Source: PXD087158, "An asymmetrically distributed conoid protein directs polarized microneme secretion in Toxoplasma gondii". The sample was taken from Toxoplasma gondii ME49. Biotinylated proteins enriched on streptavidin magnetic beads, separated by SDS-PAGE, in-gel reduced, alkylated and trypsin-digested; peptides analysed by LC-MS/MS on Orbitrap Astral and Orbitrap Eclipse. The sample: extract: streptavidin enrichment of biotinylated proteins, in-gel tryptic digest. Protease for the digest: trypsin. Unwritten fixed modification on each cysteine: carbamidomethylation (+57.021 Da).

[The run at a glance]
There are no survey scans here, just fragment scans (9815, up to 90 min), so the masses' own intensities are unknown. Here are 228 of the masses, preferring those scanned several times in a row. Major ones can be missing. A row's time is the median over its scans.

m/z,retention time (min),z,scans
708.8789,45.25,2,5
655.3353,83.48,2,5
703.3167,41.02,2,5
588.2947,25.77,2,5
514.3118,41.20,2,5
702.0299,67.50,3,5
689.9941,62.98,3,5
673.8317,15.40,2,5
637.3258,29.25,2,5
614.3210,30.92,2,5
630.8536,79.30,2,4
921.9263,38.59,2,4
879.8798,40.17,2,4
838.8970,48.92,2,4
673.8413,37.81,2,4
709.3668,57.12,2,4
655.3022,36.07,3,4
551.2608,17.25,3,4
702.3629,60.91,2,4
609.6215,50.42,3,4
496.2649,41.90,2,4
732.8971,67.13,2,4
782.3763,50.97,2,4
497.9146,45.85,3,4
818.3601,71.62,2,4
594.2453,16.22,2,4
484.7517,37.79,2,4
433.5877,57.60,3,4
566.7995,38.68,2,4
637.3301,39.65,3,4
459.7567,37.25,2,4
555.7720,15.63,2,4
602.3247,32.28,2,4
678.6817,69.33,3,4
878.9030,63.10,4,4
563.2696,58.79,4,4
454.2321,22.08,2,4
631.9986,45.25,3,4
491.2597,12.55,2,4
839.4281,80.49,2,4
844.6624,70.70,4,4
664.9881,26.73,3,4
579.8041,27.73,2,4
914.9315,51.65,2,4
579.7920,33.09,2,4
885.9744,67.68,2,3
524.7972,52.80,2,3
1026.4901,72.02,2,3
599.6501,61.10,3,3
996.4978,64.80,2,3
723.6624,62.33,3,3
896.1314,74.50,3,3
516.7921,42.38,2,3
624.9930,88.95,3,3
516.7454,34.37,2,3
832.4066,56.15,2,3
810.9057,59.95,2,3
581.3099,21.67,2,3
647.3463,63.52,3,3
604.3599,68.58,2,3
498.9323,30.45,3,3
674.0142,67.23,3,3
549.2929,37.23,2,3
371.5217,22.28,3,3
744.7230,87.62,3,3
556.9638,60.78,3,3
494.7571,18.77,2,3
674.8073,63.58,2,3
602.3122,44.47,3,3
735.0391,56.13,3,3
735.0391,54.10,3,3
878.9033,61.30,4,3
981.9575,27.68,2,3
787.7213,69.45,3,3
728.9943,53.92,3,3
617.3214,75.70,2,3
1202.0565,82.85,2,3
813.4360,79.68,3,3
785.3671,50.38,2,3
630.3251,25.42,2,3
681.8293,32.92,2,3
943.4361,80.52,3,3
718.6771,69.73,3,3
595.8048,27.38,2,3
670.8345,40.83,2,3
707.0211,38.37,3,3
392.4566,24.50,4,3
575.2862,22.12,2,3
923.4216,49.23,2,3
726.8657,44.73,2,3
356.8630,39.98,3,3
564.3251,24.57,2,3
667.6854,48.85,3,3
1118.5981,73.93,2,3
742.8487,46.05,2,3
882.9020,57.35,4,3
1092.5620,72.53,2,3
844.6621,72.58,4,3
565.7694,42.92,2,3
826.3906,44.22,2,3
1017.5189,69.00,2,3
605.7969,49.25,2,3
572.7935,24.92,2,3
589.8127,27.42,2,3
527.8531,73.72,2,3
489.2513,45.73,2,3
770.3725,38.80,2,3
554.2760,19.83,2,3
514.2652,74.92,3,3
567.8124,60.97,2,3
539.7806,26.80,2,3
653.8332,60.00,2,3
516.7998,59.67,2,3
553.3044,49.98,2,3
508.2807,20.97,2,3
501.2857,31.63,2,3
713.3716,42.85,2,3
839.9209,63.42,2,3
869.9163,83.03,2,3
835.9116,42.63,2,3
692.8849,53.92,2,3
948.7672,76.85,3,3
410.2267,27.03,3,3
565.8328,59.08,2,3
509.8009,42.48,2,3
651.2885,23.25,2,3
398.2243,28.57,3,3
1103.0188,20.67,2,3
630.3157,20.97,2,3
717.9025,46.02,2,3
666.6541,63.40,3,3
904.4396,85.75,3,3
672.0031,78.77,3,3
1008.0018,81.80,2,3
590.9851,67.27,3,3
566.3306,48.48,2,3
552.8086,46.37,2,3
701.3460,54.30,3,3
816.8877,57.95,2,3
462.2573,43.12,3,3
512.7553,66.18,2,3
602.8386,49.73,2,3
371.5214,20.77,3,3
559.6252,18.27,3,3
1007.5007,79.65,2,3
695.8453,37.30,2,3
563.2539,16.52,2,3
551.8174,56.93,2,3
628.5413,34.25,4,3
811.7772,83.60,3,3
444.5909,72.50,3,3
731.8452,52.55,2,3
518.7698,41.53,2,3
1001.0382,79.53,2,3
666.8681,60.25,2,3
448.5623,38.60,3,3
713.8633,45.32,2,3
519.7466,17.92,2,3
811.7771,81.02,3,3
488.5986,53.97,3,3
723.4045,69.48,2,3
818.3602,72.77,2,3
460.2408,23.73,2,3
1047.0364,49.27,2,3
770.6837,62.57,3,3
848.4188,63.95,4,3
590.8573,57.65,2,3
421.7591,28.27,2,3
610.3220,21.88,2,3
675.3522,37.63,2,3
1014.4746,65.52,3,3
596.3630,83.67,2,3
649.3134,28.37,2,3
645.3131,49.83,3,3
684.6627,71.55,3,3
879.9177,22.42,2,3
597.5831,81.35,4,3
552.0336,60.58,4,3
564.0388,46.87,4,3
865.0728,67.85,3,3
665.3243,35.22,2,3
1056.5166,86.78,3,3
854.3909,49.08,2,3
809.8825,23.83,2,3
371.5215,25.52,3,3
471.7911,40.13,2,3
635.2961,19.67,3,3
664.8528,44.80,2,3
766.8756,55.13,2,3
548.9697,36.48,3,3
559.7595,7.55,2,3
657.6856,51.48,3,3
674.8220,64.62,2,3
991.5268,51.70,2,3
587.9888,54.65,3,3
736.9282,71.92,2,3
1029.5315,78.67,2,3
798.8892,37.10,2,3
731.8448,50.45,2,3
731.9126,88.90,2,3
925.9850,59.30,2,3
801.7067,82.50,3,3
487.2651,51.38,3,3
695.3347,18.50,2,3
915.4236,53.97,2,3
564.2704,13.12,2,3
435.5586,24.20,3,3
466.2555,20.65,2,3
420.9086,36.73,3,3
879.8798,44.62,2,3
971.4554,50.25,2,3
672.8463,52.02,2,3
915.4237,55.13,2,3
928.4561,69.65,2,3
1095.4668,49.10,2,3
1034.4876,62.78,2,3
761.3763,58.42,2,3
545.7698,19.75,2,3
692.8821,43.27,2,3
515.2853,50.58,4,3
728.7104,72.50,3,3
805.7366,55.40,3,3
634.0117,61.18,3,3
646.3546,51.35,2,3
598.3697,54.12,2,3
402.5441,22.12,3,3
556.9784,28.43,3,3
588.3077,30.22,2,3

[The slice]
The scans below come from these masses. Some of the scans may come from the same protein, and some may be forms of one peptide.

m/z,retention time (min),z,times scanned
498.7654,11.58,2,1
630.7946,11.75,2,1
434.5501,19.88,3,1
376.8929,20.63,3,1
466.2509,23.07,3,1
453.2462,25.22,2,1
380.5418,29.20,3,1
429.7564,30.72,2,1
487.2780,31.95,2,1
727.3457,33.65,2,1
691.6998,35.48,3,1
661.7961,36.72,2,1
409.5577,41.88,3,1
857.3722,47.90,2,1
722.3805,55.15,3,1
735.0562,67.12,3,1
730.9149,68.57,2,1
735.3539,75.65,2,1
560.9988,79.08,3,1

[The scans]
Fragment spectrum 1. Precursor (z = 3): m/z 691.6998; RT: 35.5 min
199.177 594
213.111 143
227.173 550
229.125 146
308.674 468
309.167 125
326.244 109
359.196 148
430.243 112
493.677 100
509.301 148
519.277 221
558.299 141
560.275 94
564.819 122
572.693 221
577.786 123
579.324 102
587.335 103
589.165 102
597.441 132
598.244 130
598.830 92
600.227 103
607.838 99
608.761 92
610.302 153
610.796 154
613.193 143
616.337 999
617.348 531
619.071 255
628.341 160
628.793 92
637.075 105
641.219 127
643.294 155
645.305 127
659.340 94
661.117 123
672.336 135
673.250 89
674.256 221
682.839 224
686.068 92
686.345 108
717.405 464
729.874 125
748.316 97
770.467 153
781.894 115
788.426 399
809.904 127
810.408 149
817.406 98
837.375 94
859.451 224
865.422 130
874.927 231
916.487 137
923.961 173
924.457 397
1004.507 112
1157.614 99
Peptide: LLVEGEKETASGAATPSLGSR - fairly high
Protein: RFTS domain-containing protein (TGME49_228120, S8GFS8)
Peak labels: 199.177 [a2]; 227.173 [b2]; 308.674 [y6(2+)]; 326.244 [b3]; 359.196 [y7(2+)]; 430.243 [y9(2+)]; 616.337 [y6]; 788.426 [y8]; 809.904 [y17(2+)]; 810.408 [y17(2+) M+1]; 859.451 [y9]; 865.422 [y18-H2O(2+)]; 916.487 [y10]; 923.961 [y19(2+)]; 1157.614 [b11]

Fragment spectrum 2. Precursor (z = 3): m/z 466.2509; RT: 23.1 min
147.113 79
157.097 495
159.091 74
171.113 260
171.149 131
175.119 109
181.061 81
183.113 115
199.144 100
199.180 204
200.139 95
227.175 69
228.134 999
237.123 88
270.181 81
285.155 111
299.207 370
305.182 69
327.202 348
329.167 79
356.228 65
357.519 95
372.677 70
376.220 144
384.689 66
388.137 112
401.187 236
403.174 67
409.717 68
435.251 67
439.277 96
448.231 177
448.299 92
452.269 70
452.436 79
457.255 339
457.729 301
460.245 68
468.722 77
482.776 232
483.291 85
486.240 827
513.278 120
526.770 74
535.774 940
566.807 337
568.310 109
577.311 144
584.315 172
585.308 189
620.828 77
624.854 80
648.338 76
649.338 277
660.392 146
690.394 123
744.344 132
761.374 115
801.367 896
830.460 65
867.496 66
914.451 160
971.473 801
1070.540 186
Peptide: VGAVVGLGCAHAGTK - high
Protein: Proteasome 26S regulatory subunit (TGME49_313410, S8ERE3)
Peak labels: 147.113 [y1]; 157.097 [b2]; 171.113 [int AV]; 171.149 [int VV-CO]; 199.144 [int VV]; 200.139 [a3]; 228.134 [b3]; 270.181 [int AVV]; 299.207 [a4]; 305.182 [y3]; 327.202 [b4]; 372.677 [y7(2+)]; 376.220 [y4]; 401.187 [y8(2+)]; 457.729 [y9(2+)]; 460.245 [parent-H2O(3+)]; 483.291 [b6]; 486.240 [y10(2+)]; 513.278 [y5]; 526.770 [y11-H2O(2+)]; 535.774 [y11(2+)]; 584.315 [y6]; 585.308 [y12(2+)]; 620.828 [y13(2+)]; 649.338 [y14(2+)]; 744.344 [y7]; 801.367 [y8]; 914.451 [y9]; 971.473 [y10]; 1070.540 [y11]

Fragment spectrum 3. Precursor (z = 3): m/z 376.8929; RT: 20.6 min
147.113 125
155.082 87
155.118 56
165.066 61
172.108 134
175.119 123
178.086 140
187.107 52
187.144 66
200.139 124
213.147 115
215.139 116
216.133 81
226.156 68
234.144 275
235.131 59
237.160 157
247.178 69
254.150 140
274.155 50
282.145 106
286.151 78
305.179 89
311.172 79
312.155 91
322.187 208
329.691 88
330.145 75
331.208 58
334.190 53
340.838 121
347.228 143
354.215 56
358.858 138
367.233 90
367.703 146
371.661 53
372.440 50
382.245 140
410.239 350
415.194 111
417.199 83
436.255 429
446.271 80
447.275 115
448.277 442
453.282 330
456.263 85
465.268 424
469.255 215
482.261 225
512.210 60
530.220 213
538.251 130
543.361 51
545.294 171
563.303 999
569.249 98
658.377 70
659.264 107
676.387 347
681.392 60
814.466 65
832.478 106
Peptide: AKPGVIDTLSK - high
Protein: Proteasome 26S regulatory subunit (TGME49_313410, S8ERE3)
Peak labels: 147.113 [y1]; 155.082 [int PG]; 187.144 [int TL-CO]; 200.139 [b2]; 215.139 [int TL]; 216.133 [y2-H2O]; 226.156 [int KP]; 234.144 [y2]; 254.150 [int PGV]; 329.691 [y6-H2O(2+)]; 347.228 [y3]; 354.215 [b4]; 367.233 [int PGVI]; 382.245 [int KPGV]; 417.199 [int DTLS]; 436.255 [b5-NH3]; 448.277 [y4]; 453.282 [b5]; 456.263 [y9-H2O(2+)]; 465.268 [y9(2+)]; 482.261 [int PGVID]; 545.294 [y5-H2O]; 563.303 [y5]; 658.377 [y6-H2O]; 676.387 [y6]; 681.392 [b7]; 814.466 [y8-H2O]; 832.478 [y8]

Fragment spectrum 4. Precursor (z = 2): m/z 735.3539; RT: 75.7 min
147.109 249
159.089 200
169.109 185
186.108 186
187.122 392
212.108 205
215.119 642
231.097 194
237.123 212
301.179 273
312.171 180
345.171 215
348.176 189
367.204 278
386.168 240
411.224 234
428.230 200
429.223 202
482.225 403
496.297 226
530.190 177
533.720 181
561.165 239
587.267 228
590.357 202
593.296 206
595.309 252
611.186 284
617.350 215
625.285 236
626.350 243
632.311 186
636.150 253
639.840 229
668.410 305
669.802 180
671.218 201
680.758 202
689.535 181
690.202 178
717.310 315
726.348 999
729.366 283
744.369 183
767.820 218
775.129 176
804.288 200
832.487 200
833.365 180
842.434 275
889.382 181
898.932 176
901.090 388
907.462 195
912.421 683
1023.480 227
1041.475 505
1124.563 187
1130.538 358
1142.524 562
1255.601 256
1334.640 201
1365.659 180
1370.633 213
Peptide: VDLTEWMIDYGK - high
Protein: RFTS domain-containing protein (TGME49_228120, S8GFS8)
Peak labels: 159.089 [imm W]; 367.204 [y3]; 411.224 [b4-H2O]; 482.225 [y4]; 595.309 [y5]; 726.348 [y6]; 744.369 [b6]; 912.421 [y7]; 1023.480 [y8-H2O]; 1041.475 [y8]; 1142.524 [y9]; 1255.601 [y10]; 1370.633 [y11]

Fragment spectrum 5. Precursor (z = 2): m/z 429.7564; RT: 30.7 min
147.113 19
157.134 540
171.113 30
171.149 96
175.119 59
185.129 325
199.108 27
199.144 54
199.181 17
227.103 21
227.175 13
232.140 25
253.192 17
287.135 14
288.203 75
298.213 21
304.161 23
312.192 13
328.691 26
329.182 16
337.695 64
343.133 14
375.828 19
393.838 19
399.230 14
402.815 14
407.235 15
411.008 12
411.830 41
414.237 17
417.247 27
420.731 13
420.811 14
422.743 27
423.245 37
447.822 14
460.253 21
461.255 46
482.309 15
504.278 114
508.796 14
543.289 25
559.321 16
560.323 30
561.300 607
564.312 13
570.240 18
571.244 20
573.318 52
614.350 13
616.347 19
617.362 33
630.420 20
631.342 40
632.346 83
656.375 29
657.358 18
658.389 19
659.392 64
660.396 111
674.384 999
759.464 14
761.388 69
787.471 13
Peptide: AILGSIER - high
Protein: threonine--tRNA ligase (TGME49_300260, S8EWL8)
Peak labels: 157.134 [a2]; 171.113 [int LG]; 175.119 [y1]; 185.129 [b2]; 199.181 [int IL-CO]; 227.175 [int IL]; 287.135 [y2-NH3]; 298.213 [b3]; 304.161 [y2]; 328.691 [y6-H2O(2+)]; 329.182 [y6-NH3(2+)]; 337.695 [y6(2+)]; 417.247 [y3]; 504.278 [y4]; 543.289 [y5-H2O]; 561.300 [y5]; 656.375 [y6-H2O]; 657.358 [y6-NH3]; 674.384 [y6]; 787.471 [y7]

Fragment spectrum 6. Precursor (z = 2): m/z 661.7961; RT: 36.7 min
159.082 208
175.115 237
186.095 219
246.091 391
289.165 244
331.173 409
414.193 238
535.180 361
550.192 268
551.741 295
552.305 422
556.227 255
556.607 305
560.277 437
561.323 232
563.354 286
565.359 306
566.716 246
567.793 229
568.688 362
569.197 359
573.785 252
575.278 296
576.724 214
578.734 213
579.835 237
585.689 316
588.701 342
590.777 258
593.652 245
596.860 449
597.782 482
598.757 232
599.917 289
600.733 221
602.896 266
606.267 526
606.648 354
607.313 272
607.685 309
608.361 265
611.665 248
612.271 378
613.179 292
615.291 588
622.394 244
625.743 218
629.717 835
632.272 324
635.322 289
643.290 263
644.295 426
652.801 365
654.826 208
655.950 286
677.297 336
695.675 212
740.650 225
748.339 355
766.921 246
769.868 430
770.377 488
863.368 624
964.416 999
Peptide: GMGLTDAAAMN(deam)GGR - fairly high
Protein: Hexose transporter 1 (GT1, Q8MUM2)
Peak labels: 246.091 [b3]; 289.165 [y3]; 606.267 [y6]; 748.339 [y8]; 863.368 [y9]; 964.416 [y10]

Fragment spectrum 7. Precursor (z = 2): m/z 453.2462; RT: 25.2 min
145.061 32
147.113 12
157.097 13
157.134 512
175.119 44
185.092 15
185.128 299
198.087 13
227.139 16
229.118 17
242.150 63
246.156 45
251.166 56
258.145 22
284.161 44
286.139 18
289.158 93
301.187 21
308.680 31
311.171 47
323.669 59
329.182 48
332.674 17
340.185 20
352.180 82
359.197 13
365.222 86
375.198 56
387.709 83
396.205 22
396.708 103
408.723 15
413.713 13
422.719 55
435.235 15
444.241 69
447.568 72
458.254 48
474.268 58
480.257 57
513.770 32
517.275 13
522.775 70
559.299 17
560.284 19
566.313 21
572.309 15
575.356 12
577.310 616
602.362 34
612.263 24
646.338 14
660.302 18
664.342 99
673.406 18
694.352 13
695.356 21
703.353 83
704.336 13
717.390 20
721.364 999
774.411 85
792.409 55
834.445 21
Peptide: ALGSPSAFR - high
Protein: Hexose transporter 1 (GT1, Q8MUM2)
Peak labels: 145.061 [int GS]; 157.097 [int SP-CO]; 157.134 [a2]; 175.119 [y1]; 185.092 [int SP]; 185.128 [b2]; 242.150 [b3]; 258.145 [int LGS]; 289.158 [y5(2+)]; 301.187 [a4]; 311.171 [b4-H2O]; 323.669 [y6-H2O(2+)]; 329.182 [b4]; 332.674 [y6(2+)]; 352.180 [y7-H2O(2+)]; 408.723 [y8-H2O(2+)]; 444.241 [parent-H2O(2+)]; 480.257 [y4]; 559.299 [y5-H2O]; 560.284 [y5-NH3]; 577.310 [y5]; 664.342 [y6]; 703.353 [y7-H2O]; 704.336 [y7-NH3]; 721.364 [y7]; 834.445 [y8]

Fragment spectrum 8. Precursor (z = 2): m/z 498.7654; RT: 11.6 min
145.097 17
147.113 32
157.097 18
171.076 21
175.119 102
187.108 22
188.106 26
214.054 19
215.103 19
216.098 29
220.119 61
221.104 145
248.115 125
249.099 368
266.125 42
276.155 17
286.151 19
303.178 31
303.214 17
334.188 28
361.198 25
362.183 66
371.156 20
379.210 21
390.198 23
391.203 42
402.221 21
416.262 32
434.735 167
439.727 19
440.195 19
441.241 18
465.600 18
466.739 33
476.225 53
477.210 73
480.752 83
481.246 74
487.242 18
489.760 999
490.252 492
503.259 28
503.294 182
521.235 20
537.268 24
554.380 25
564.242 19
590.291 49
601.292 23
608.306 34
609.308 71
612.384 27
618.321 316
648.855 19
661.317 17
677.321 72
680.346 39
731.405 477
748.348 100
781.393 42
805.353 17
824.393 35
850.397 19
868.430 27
Peptide: QHLDSLQR - high
Protein: threonine--tRNA ligase (TGME49_300260, S8EWL8)
Peak labels: 175.119 [y1]; 248.115 [b2-H2O]; 249.099 [b2-NH3]; 266.125 [b2]; 286.151 [y2-NH3]; 303.178 [y2]; 361.198 [b3-H2O]; 362.183 [b3-NH3]; 379.210 [b3]; 416.262 [y3]; 434.735 [y7(2+)]; 476.225 [b4-H2O]; 477.210 [b4-NH3]; 489.760 [parent-H2O(2+)]; 490.252 [parent-NH3(2+)]; 503.294 [y4]; 564.242 [b5-NH3]; 601.292 [y5-NH3]; 618.321 [y5]; 677.321 [b6-NH3]; 731.405 [y6]

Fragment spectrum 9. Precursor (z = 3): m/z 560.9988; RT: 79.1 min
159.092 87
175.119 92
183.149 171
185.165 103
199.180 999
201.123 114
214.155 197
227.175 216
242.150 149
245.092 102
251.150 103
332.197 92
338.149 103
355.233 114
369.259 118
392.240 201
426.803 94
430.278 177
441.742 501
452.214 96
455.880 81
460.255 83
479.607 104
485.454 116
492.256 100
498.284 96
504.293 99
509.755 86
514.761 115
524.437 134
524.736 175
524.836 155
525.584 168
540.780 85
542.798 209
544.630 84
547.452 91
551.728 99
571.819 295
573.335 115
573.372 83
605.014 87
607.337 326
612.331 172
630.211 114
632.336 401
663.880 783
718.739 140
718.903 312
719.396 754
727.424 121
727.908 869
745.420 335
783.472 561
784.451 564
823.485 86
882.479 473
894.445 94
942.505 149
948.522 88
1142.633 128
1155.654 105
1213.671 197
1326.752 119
Peptide: LLQLAFLHISDALAR - high
Protein: RFTS domain-containing protein (TGME49_228120, S8GFS8)
Peak labels: 175.119 [y1]; 199.180 [a2]; 201.123 [int IS]; 214.155 [int LQ-CO]; 227.175 [b2]; 242.150 [int LQ]; 251.150 [int LH]; 332.197 [int LAF]; 355.233 [b3]; 430.278 [y4]; 441.742 [y8(2+)]; 460.255 [int QLAF]; 498.284 [y9(2+)]; 571.819 [y10(2+)]; 607.337 [y11(2+)]; 632.336 [y6]; 663.880 [y12(2+)]; 718.903 [y13-H2O(2+)]; 719.396 [y13-NH3(2+)]; 727.908 [y13(2+)]; 745.420 [y7]; 784.451 [y14(2+)]; 882.479 [y8]; 1142.633 [y10]; 1213.671 [y11]; 1326.752 [y12]

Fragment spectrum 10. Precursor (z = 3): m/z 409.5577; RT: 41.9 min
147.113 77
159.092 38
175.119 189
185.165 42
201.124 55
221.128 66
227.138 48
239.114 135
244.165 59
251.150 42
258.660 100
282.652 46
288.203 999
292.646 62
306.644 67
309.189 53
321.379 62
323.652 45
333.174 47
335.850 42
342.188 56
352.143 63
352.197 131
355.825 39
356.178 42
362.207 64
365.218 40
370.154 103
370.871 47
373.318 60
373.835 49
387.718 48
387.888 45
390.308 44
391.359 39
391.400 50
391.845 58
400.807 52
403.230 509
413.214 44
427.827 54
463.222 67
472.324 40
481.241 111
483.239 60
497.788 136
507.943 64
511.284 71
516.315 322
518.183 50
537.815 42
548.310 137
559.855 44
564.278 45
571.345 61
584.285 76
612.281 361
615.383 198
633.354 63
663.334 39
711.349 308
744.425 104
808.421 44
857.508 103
Peptide: MTHLEVIDIR - high
Protein: Leucine rich repeat-containing protein (TGME49_304670, A0A125YYU3)
Peak labels: 175.119 [y1]; 239.114 [int TH]; 251.150 [int HL]; 258.660 [y4(2+)]; 288.203 [y2]; 306.644 [b5(2+)]; 352.143 [b3-H2O]; 352.197 [int THL]; 356.178 [b6(2+)]; 370.154 [b3]; 403.230 [y3]; 481.241 [int THLE]; 483.239 [b4]; 497.788 [y8(2+)]; 516.315 [y4]; 548.310 [y9(2+)]; 584.285 [a5]; 612.281 [b5]; 615.383 [y5]; 711.349 [b6]; 744.425 [y6]; 857.508 [y7]

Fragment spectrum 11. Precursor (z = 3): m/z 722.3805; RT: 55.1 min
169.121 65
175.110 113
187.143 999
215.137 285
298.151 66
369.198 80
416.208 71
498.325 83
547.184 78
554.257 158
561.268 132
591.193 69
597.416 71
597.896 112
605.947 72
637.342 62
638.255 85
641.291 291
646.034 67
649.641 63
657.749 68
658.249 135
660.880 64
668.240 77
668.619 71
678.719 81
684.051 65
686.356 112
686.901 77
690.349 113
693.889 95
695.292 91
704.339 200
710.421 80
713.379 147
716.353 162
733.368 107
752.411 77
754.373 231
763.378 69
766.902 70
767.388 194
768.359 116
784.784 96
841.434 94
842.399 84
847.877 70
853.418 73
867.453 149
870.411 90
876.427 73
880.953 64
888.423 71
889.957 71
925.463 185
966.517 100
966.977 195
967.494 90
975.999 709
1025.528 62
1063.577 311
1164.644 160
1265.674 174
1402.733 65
Peptide: TITAFQTHTTPVLLSYSER - high
Protein: Proteasome 26S regulatory subunit (TGME49_313410, S8ERE3)
Peak labels: 187.143 [a2]; 215.137 [b2]; 554.257 [y4]; 641.291 [y5]; 754.373 [y6]; 867.453 [y7]; 880.953 [y15-H2O(2+)]; 889.957 [y15(2+)]; 966.517 [y8]; 967.494 [y17-NH3(2+)]; 975.999 [y17(2+)]; 1063.577 [y9]; 1265.674 [y11]; 1402.733 [y12]

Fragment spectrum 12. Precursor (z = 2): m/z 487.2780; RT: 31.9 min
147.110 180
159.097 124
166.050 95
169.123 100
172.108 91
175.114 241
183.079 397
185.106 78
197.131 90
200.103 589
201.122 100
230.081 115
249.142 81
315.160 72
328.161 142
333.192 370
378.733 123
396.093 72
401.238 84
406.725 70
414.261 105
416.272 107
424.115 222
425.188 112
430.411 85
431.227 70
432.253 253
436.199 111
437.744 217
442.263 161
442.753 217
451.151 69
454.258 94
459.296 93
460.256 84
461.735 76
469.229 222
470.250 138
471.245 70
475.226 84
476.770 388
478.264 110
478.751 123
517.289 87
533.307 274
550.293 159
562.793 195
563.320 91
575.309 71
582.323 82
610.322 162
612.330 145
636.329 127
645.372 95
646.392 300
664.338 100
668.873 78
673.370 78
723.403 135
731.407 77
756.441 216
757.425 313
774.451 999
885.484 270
Peptide: AQQLTVWK - high
Protein: Hexose transporter 1 (GT1, Q8MUM2)
Peak labels: 172.108 [a2]; 200.103 [b2]; 201.122 [int TV]; 328.161 [b3]; 333.192 [y2]; 442.263 [int QLTV]; 442.753 [y7-H2O(2+)]; 533.307 [y4]; 646.392 [y5]; 756.441 [y6-H2O]; 757.425 [y6-NH3]; 774.451 [y6]; 885.484 [y7-NH3]

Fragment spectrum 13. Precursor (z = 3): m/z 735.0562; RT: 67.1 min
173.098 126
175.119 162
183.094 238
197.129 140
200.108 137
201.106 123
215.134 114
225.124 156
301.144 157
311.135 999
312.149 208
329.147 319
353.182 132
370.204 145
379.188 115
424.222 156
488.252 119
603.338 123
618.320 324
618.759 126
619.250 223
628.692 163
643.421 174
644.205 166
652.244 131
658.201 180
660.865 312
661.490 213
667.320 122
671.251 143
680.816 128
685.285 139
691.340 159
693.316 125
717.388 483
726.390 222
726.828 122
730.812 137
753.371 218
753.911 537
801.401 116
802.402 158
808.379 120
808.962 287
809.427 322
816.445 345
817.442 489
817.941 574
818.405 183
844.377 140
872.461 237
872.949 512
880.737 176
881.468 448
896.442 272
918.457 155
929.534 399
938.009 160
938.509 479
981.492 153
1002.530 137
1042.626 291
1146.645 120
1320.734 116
Peptide: EAQLQQWNYLLVVGEKER - high
Protein: threonine--tRNA ligase (TGME49_300260, S8EWL8)
Peak labels: 175.119 [y1]; 311.135 [b3-H2O]; 329.147 [b3]; 424.222 [b4-H2O]; 618.320 [y5]; 717.388 [y6]; 817.442 [y13(2+)]; 817.941 [y13(2+) M+1]; 872.461 [y14-H2O(2+)]; 872.949 [y14-NH3(2+)]; 881.468 [y14(2+)]; 929.534 [y8]; 938.009 [y15(2+)]; 1042.626 [y9]

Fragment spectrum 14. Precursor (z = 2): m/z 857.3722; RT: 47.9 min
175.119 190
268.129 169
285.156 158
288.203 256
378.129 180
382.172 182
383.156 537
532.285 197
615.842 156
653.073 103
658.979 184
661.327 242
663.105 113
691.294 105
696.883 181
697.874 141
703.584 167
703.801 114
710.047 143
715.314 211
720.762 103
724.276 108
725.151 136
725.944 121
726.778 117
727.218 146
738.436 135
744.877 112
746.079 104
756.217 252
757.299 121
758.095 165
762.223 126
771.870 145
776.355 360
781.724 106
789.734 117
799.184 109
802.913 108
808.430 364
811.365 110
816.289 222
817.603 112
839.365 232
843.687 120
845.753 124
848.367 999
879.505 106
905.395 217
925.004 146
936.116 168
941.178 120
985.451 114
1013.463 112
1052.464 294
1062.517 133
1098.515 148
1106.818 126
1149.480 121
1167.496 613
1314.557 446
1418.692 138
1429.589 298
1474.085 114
Peptide: QGVDFDFEDEQTQR - high
Protein: Proteasome 26S regulatory subunit (TGME49_313410, S8ERE3)
Peak labels: 175.119 [y1]; 268.129 [b3-NH3]; 285.156 [b3]; 378.129 [int DFD]; 382.172 [b4-H2O]; 383.156 [b4-NH3]; 532.285 [y4]; 661.327 [y5]; 776.355 [y6]; 848.367 [parent-H2O(2+)]; 905.395 [y7]; 1052.464 [y8]; 1149.480 [y9-H2O]; 1167.496 [y9]; 1314.557 [y10]; 1429.589 [y11]

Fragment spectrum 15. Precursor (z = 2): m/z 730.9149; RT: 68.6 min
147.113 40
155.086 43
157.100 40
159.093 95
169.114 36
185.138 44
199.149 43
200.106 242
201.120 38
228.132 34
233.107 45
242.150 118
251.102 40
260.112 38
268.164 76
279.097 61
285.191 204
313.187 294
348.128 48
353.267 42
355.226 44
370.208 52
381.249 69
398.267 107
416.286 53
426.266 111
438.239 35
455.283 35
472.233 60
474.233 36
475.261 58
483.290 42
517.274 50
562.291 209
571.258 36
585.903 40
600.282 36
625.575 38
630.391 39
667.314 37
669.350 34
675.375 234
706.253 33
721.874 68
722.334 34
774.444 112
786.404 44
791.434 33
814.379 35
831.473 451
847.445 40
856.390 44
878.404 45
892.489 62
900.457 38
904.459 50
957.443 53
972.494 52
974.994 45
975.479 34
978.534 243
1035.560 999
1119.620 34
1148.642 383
Peptide: AGALLGFGVLSSNVR - high
Protein: Proteasome 26S regulatory subunit (TGME49_313410, S8ERE3)
Peak labels: 200.106 [b3]; 242.150 [int GAL]; 285.191 [a4]; 313.187 [b4]; 426.266 [b5]; 475.261 [y4]; 483.290 [b6]; 562.291 [y5]; 675.375 [y6]; 774.444 [y7]; 831.473 [y8]; 978.534 [y9]; 1035.560 [y10]; 1148.642 [y11]

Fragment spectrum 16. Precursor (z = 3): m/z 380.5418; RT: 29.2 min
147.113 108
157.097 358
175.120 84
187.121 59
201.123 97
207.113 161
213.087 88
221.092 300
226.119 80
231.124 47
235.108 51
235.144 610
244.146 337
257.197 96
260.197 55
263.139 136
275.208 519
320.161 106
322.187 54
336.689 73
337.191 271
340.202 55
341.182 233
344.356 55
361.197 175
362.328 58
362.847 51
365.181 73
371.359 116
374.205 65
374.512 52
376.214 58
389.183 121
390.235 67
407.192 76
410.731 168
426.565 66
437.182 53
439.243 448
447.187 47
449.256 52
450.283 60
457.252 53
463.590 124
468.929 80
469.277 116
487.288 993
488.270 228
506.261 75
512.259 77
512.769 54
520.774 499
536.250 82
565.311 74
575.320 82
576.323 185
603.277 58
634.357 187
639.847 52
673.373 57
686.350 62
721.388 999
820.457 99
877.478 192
Peptide: VYGVSFPDKK - high
Protein: threonine--tRNA ligase (TGME49_300260, S8EWL8)
Peak labels: 147.113 [y1]; 157.097 [int GV]; 207.113 [int SF-CO]; 213.087 [int PD]; 221.092 [int YG]; 235.108 [int SF]; 235.144 [a2]; 244.146 [y4(2+)]; 257.197 [y2-H2O]; 263.139 [b2]; 275.208 [y2]; 320.161 [b3]; 341.182 [int PDK]; 361.197 [y6(2+)]; 390.235 [y3]; 407.192 [int YGVS]; 410.731 [y7(2+)]; 439.243 [y8(2+)]; 447.187 [int SFPD]; 469.277 [y4-H2O]; 487.288 [y4]; 506.261 [b5]; 512.259 [y9-NH3(2+)]; 520.774 [y9(2+)]; 634.357 [y5]; 721.388 [y6]; 820.457 [y7]; 877.478 [y8]

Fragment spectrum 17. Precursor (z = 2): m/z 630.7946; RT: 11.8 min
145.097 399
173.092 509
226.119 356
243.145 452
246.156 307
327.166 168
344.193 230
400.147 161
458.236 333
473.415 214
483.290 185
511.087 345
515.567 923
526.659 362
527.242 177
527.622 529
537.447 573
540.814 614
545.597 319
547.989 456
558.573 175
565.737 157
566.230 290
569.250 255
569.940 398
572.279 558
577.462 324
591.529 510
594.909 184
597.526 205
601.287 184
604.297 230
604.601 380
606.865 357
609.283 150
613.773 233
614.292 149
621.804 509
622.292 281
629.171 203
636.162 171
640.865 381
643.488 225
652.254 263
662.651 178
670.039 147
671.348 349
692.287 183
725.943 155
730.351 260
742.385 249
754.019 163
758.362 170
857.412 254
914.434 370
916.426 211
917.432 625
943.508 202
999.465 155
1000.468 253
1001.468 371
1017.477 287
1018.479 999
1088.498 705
Peptide: TASSGDAVNPDAR - high
Protein: RFTS domain-containing protein (TGME49_228120, S8GFS8)
Peak labels: 145.097 [a2]; 173.092 [b2]; 246.156 [y2]; 458.236 [y4]; 572.279 [y5]; 671.348 [y6]; 742.385 [y7]; 857.412 [y8]; 914.434 [y9]; 1001.468 [y10]; 1088.498 [y11]

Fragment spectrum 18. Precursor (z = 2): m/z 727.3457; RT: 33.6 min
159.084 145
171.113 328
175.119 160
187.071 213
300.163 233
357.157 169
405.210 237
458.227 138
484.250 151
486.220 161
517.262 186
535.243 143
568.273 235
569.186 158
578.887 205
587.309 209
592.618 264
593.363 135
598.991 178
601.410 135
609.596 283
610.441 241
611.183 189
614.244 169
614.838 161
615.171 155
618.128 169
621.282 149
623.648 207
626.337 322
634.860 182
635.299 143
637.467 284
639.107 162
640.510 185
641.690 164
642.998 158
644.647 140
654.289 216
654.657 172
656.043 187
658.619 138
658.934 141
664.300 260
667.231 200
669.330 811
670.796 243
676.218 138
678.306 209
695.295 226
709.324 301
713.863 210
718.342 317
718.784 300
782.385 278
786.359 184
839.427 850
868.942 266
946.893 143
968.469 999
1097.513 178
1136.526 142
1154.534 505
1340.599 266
Peptide: LGEGEEGLTYTER - high
Protein: RFTS domain-containing protein (TGME49_228120, S8GFS8)
Peak labels: 171.113 [b2]; 175.119 [y1]; 405.210 [y3]; 458.227 [a5]; 486.220 [b5]; 568.273 [y4]; 670.796 [y12(2+)]; 718.342 [parent-H2O(2+)]; 839.427 [y7]; 968.469 [y8]; 1097.513 [y9]; 1136.526 [y10-H2O]; 1154.534 [y10]; 1340.599 [y12]

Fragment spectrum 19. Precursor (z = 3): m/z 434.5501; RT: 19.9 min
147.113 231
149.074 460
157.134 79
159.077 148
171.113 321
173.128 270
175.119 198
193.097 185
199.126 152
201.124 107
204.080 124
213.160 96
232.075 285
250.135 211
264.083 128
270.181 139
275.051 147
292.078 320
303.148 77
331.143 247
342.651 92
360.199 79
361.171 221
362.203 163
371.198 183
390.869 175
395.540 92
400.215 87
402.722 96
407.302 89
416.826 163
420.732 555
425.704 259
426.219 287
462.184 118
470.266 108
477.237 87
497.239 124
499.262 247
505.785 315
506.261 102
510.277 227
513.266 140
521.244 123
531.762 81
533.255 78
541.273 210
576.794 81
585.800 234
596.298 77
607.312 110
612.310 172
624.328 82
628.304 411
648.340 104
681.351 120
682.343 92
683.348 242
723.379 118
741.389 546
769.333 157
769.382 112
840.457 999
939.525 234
Peptide: MCAVVIEHTGGK - high
Protein: threonine--tRNA ligase (TGME49_300260, S8EWL8)
Peak labels: 147.113 [y1]; 159.077 [int TG]; 171.113 [int AV]; 204.080 [int CA-CO]; 213.160 [int VI]; 232.075 [int CA]; 250.135 [y5(2+)]; 264.083 [a2]; 270.181 [int AVV]; 292.078 [b2]; 331.143 [int CAV]; 362.203 [y4]; 371.198 [y7(2+)]; 390.869 [y11(3+)]; 420.732 [y8(2+)]; 462.184 [b4]; 470.266 [y9(2+)]; 499.262 [y5]; 505.785 [y10(2+)]; 521.244 [b9(2+)]; 576.794 [y11-H2O(2+)]; 585.800 [y11(2+)]; 628.304 [y6]; 723.379 [y7-H2O]; 741.389 [y7]; 840.457 [y8]; 939.525 [y9]

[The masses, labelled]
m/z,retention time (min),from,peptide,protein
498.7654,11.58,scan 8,QHLDSLQR,threonine--tRNA ligase (S8EWL8)
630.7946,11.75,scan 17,TASSGDAVNPDAR,RFTS domain-containing protein (S8GFS8)
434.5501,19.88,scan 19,MCAVVIEHTGGK,threonine--tRNA ligase (S8EWL8)
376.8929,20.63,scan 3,AKPGVIDTLSK,Proteasome 26S regulatory subunit (S8ERE3)
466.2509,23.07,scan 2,VGAVVGLGCAHAGTK,Proteasome 26S regulatory subunit (S8ERE3)
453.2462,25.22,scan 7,ALGSPSAFR,GT1
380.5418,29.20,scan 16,VYGVSFPDKK,threonine--tRNA ligase (S8EWL8)
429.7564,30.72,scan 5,AILGSIER,threonine--tRNA ligase (S8EWL8)
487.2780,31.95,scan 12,AQQLTVWK,GT1
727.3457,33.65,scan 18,LGEGEEGLTYTER,RFTS domain-containing protein (S8GFS8)
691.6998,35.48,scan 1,LLVEGEKETASGAATPSLGSR,RFTS domain-containing protein (S8GFS8)
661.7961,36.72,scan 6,GMGLTDAAAMN(deam)GGR,GT1
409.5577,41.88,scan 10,MTHLEVIDIR,Leucine rich repeat-containing protein (A0A125YYU3)
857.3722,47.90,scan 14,QGVDFDFEDEQTQR,Proteasome 26S regulatory subunit (S8ERE3)
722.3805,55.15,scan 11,TITAFQTHTTPVLLSYSER,Proteasome 26S regulatory subunit (S8ERE3)
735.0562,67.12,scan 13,EAQLQQWNYLLVVGEKER,threonine--tRNA ligase (S8EWL8)
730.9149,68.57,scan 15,AGALLGFGVLSSNVR,Proteasome 26S regulatory subunit (S8ERE3)
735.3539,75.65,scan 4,VDLTEWMIDYGK,RFTS domain-containing protein (S8GFS8)
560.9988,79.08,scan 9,LLQLAFLHISDALAR,RFTS domain-containing protein (S8GFS8)

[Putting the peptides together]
- Scans 1, 4, 9, 17 and 18: 5 peptides of RFTS domain-containing protein (TGME49_228120, S8GFS8). These scans cover residues 480-500, 530-541, 698-710, 1456-1470 and 1474-1486 of its 3945 residues.
- Scans 2, 3, 11, 14 and 15: 5 peptides of Proteasome 26S regulatory subunit (TGME49_313410, S8ERE3). These scans cover residues 366-379, 503-517, 546-560, 835-845 and 1040-1058 of its 1091 residues.
- Scans 5, 8, 13, 16 and 19: 5 peptides of threonine--tRNA ligase (TGME49_300260, S8EWL8). These scans cover residues 363-380, 706-725 and 777-794 of its 844 residues.
- Scans 6, 7 and 12: 3 peptides of Hexose transporter 1 (GT1, Q8MUM2). These scans cover residues 290-297, 510-518 and 542-555 of its 568 residues.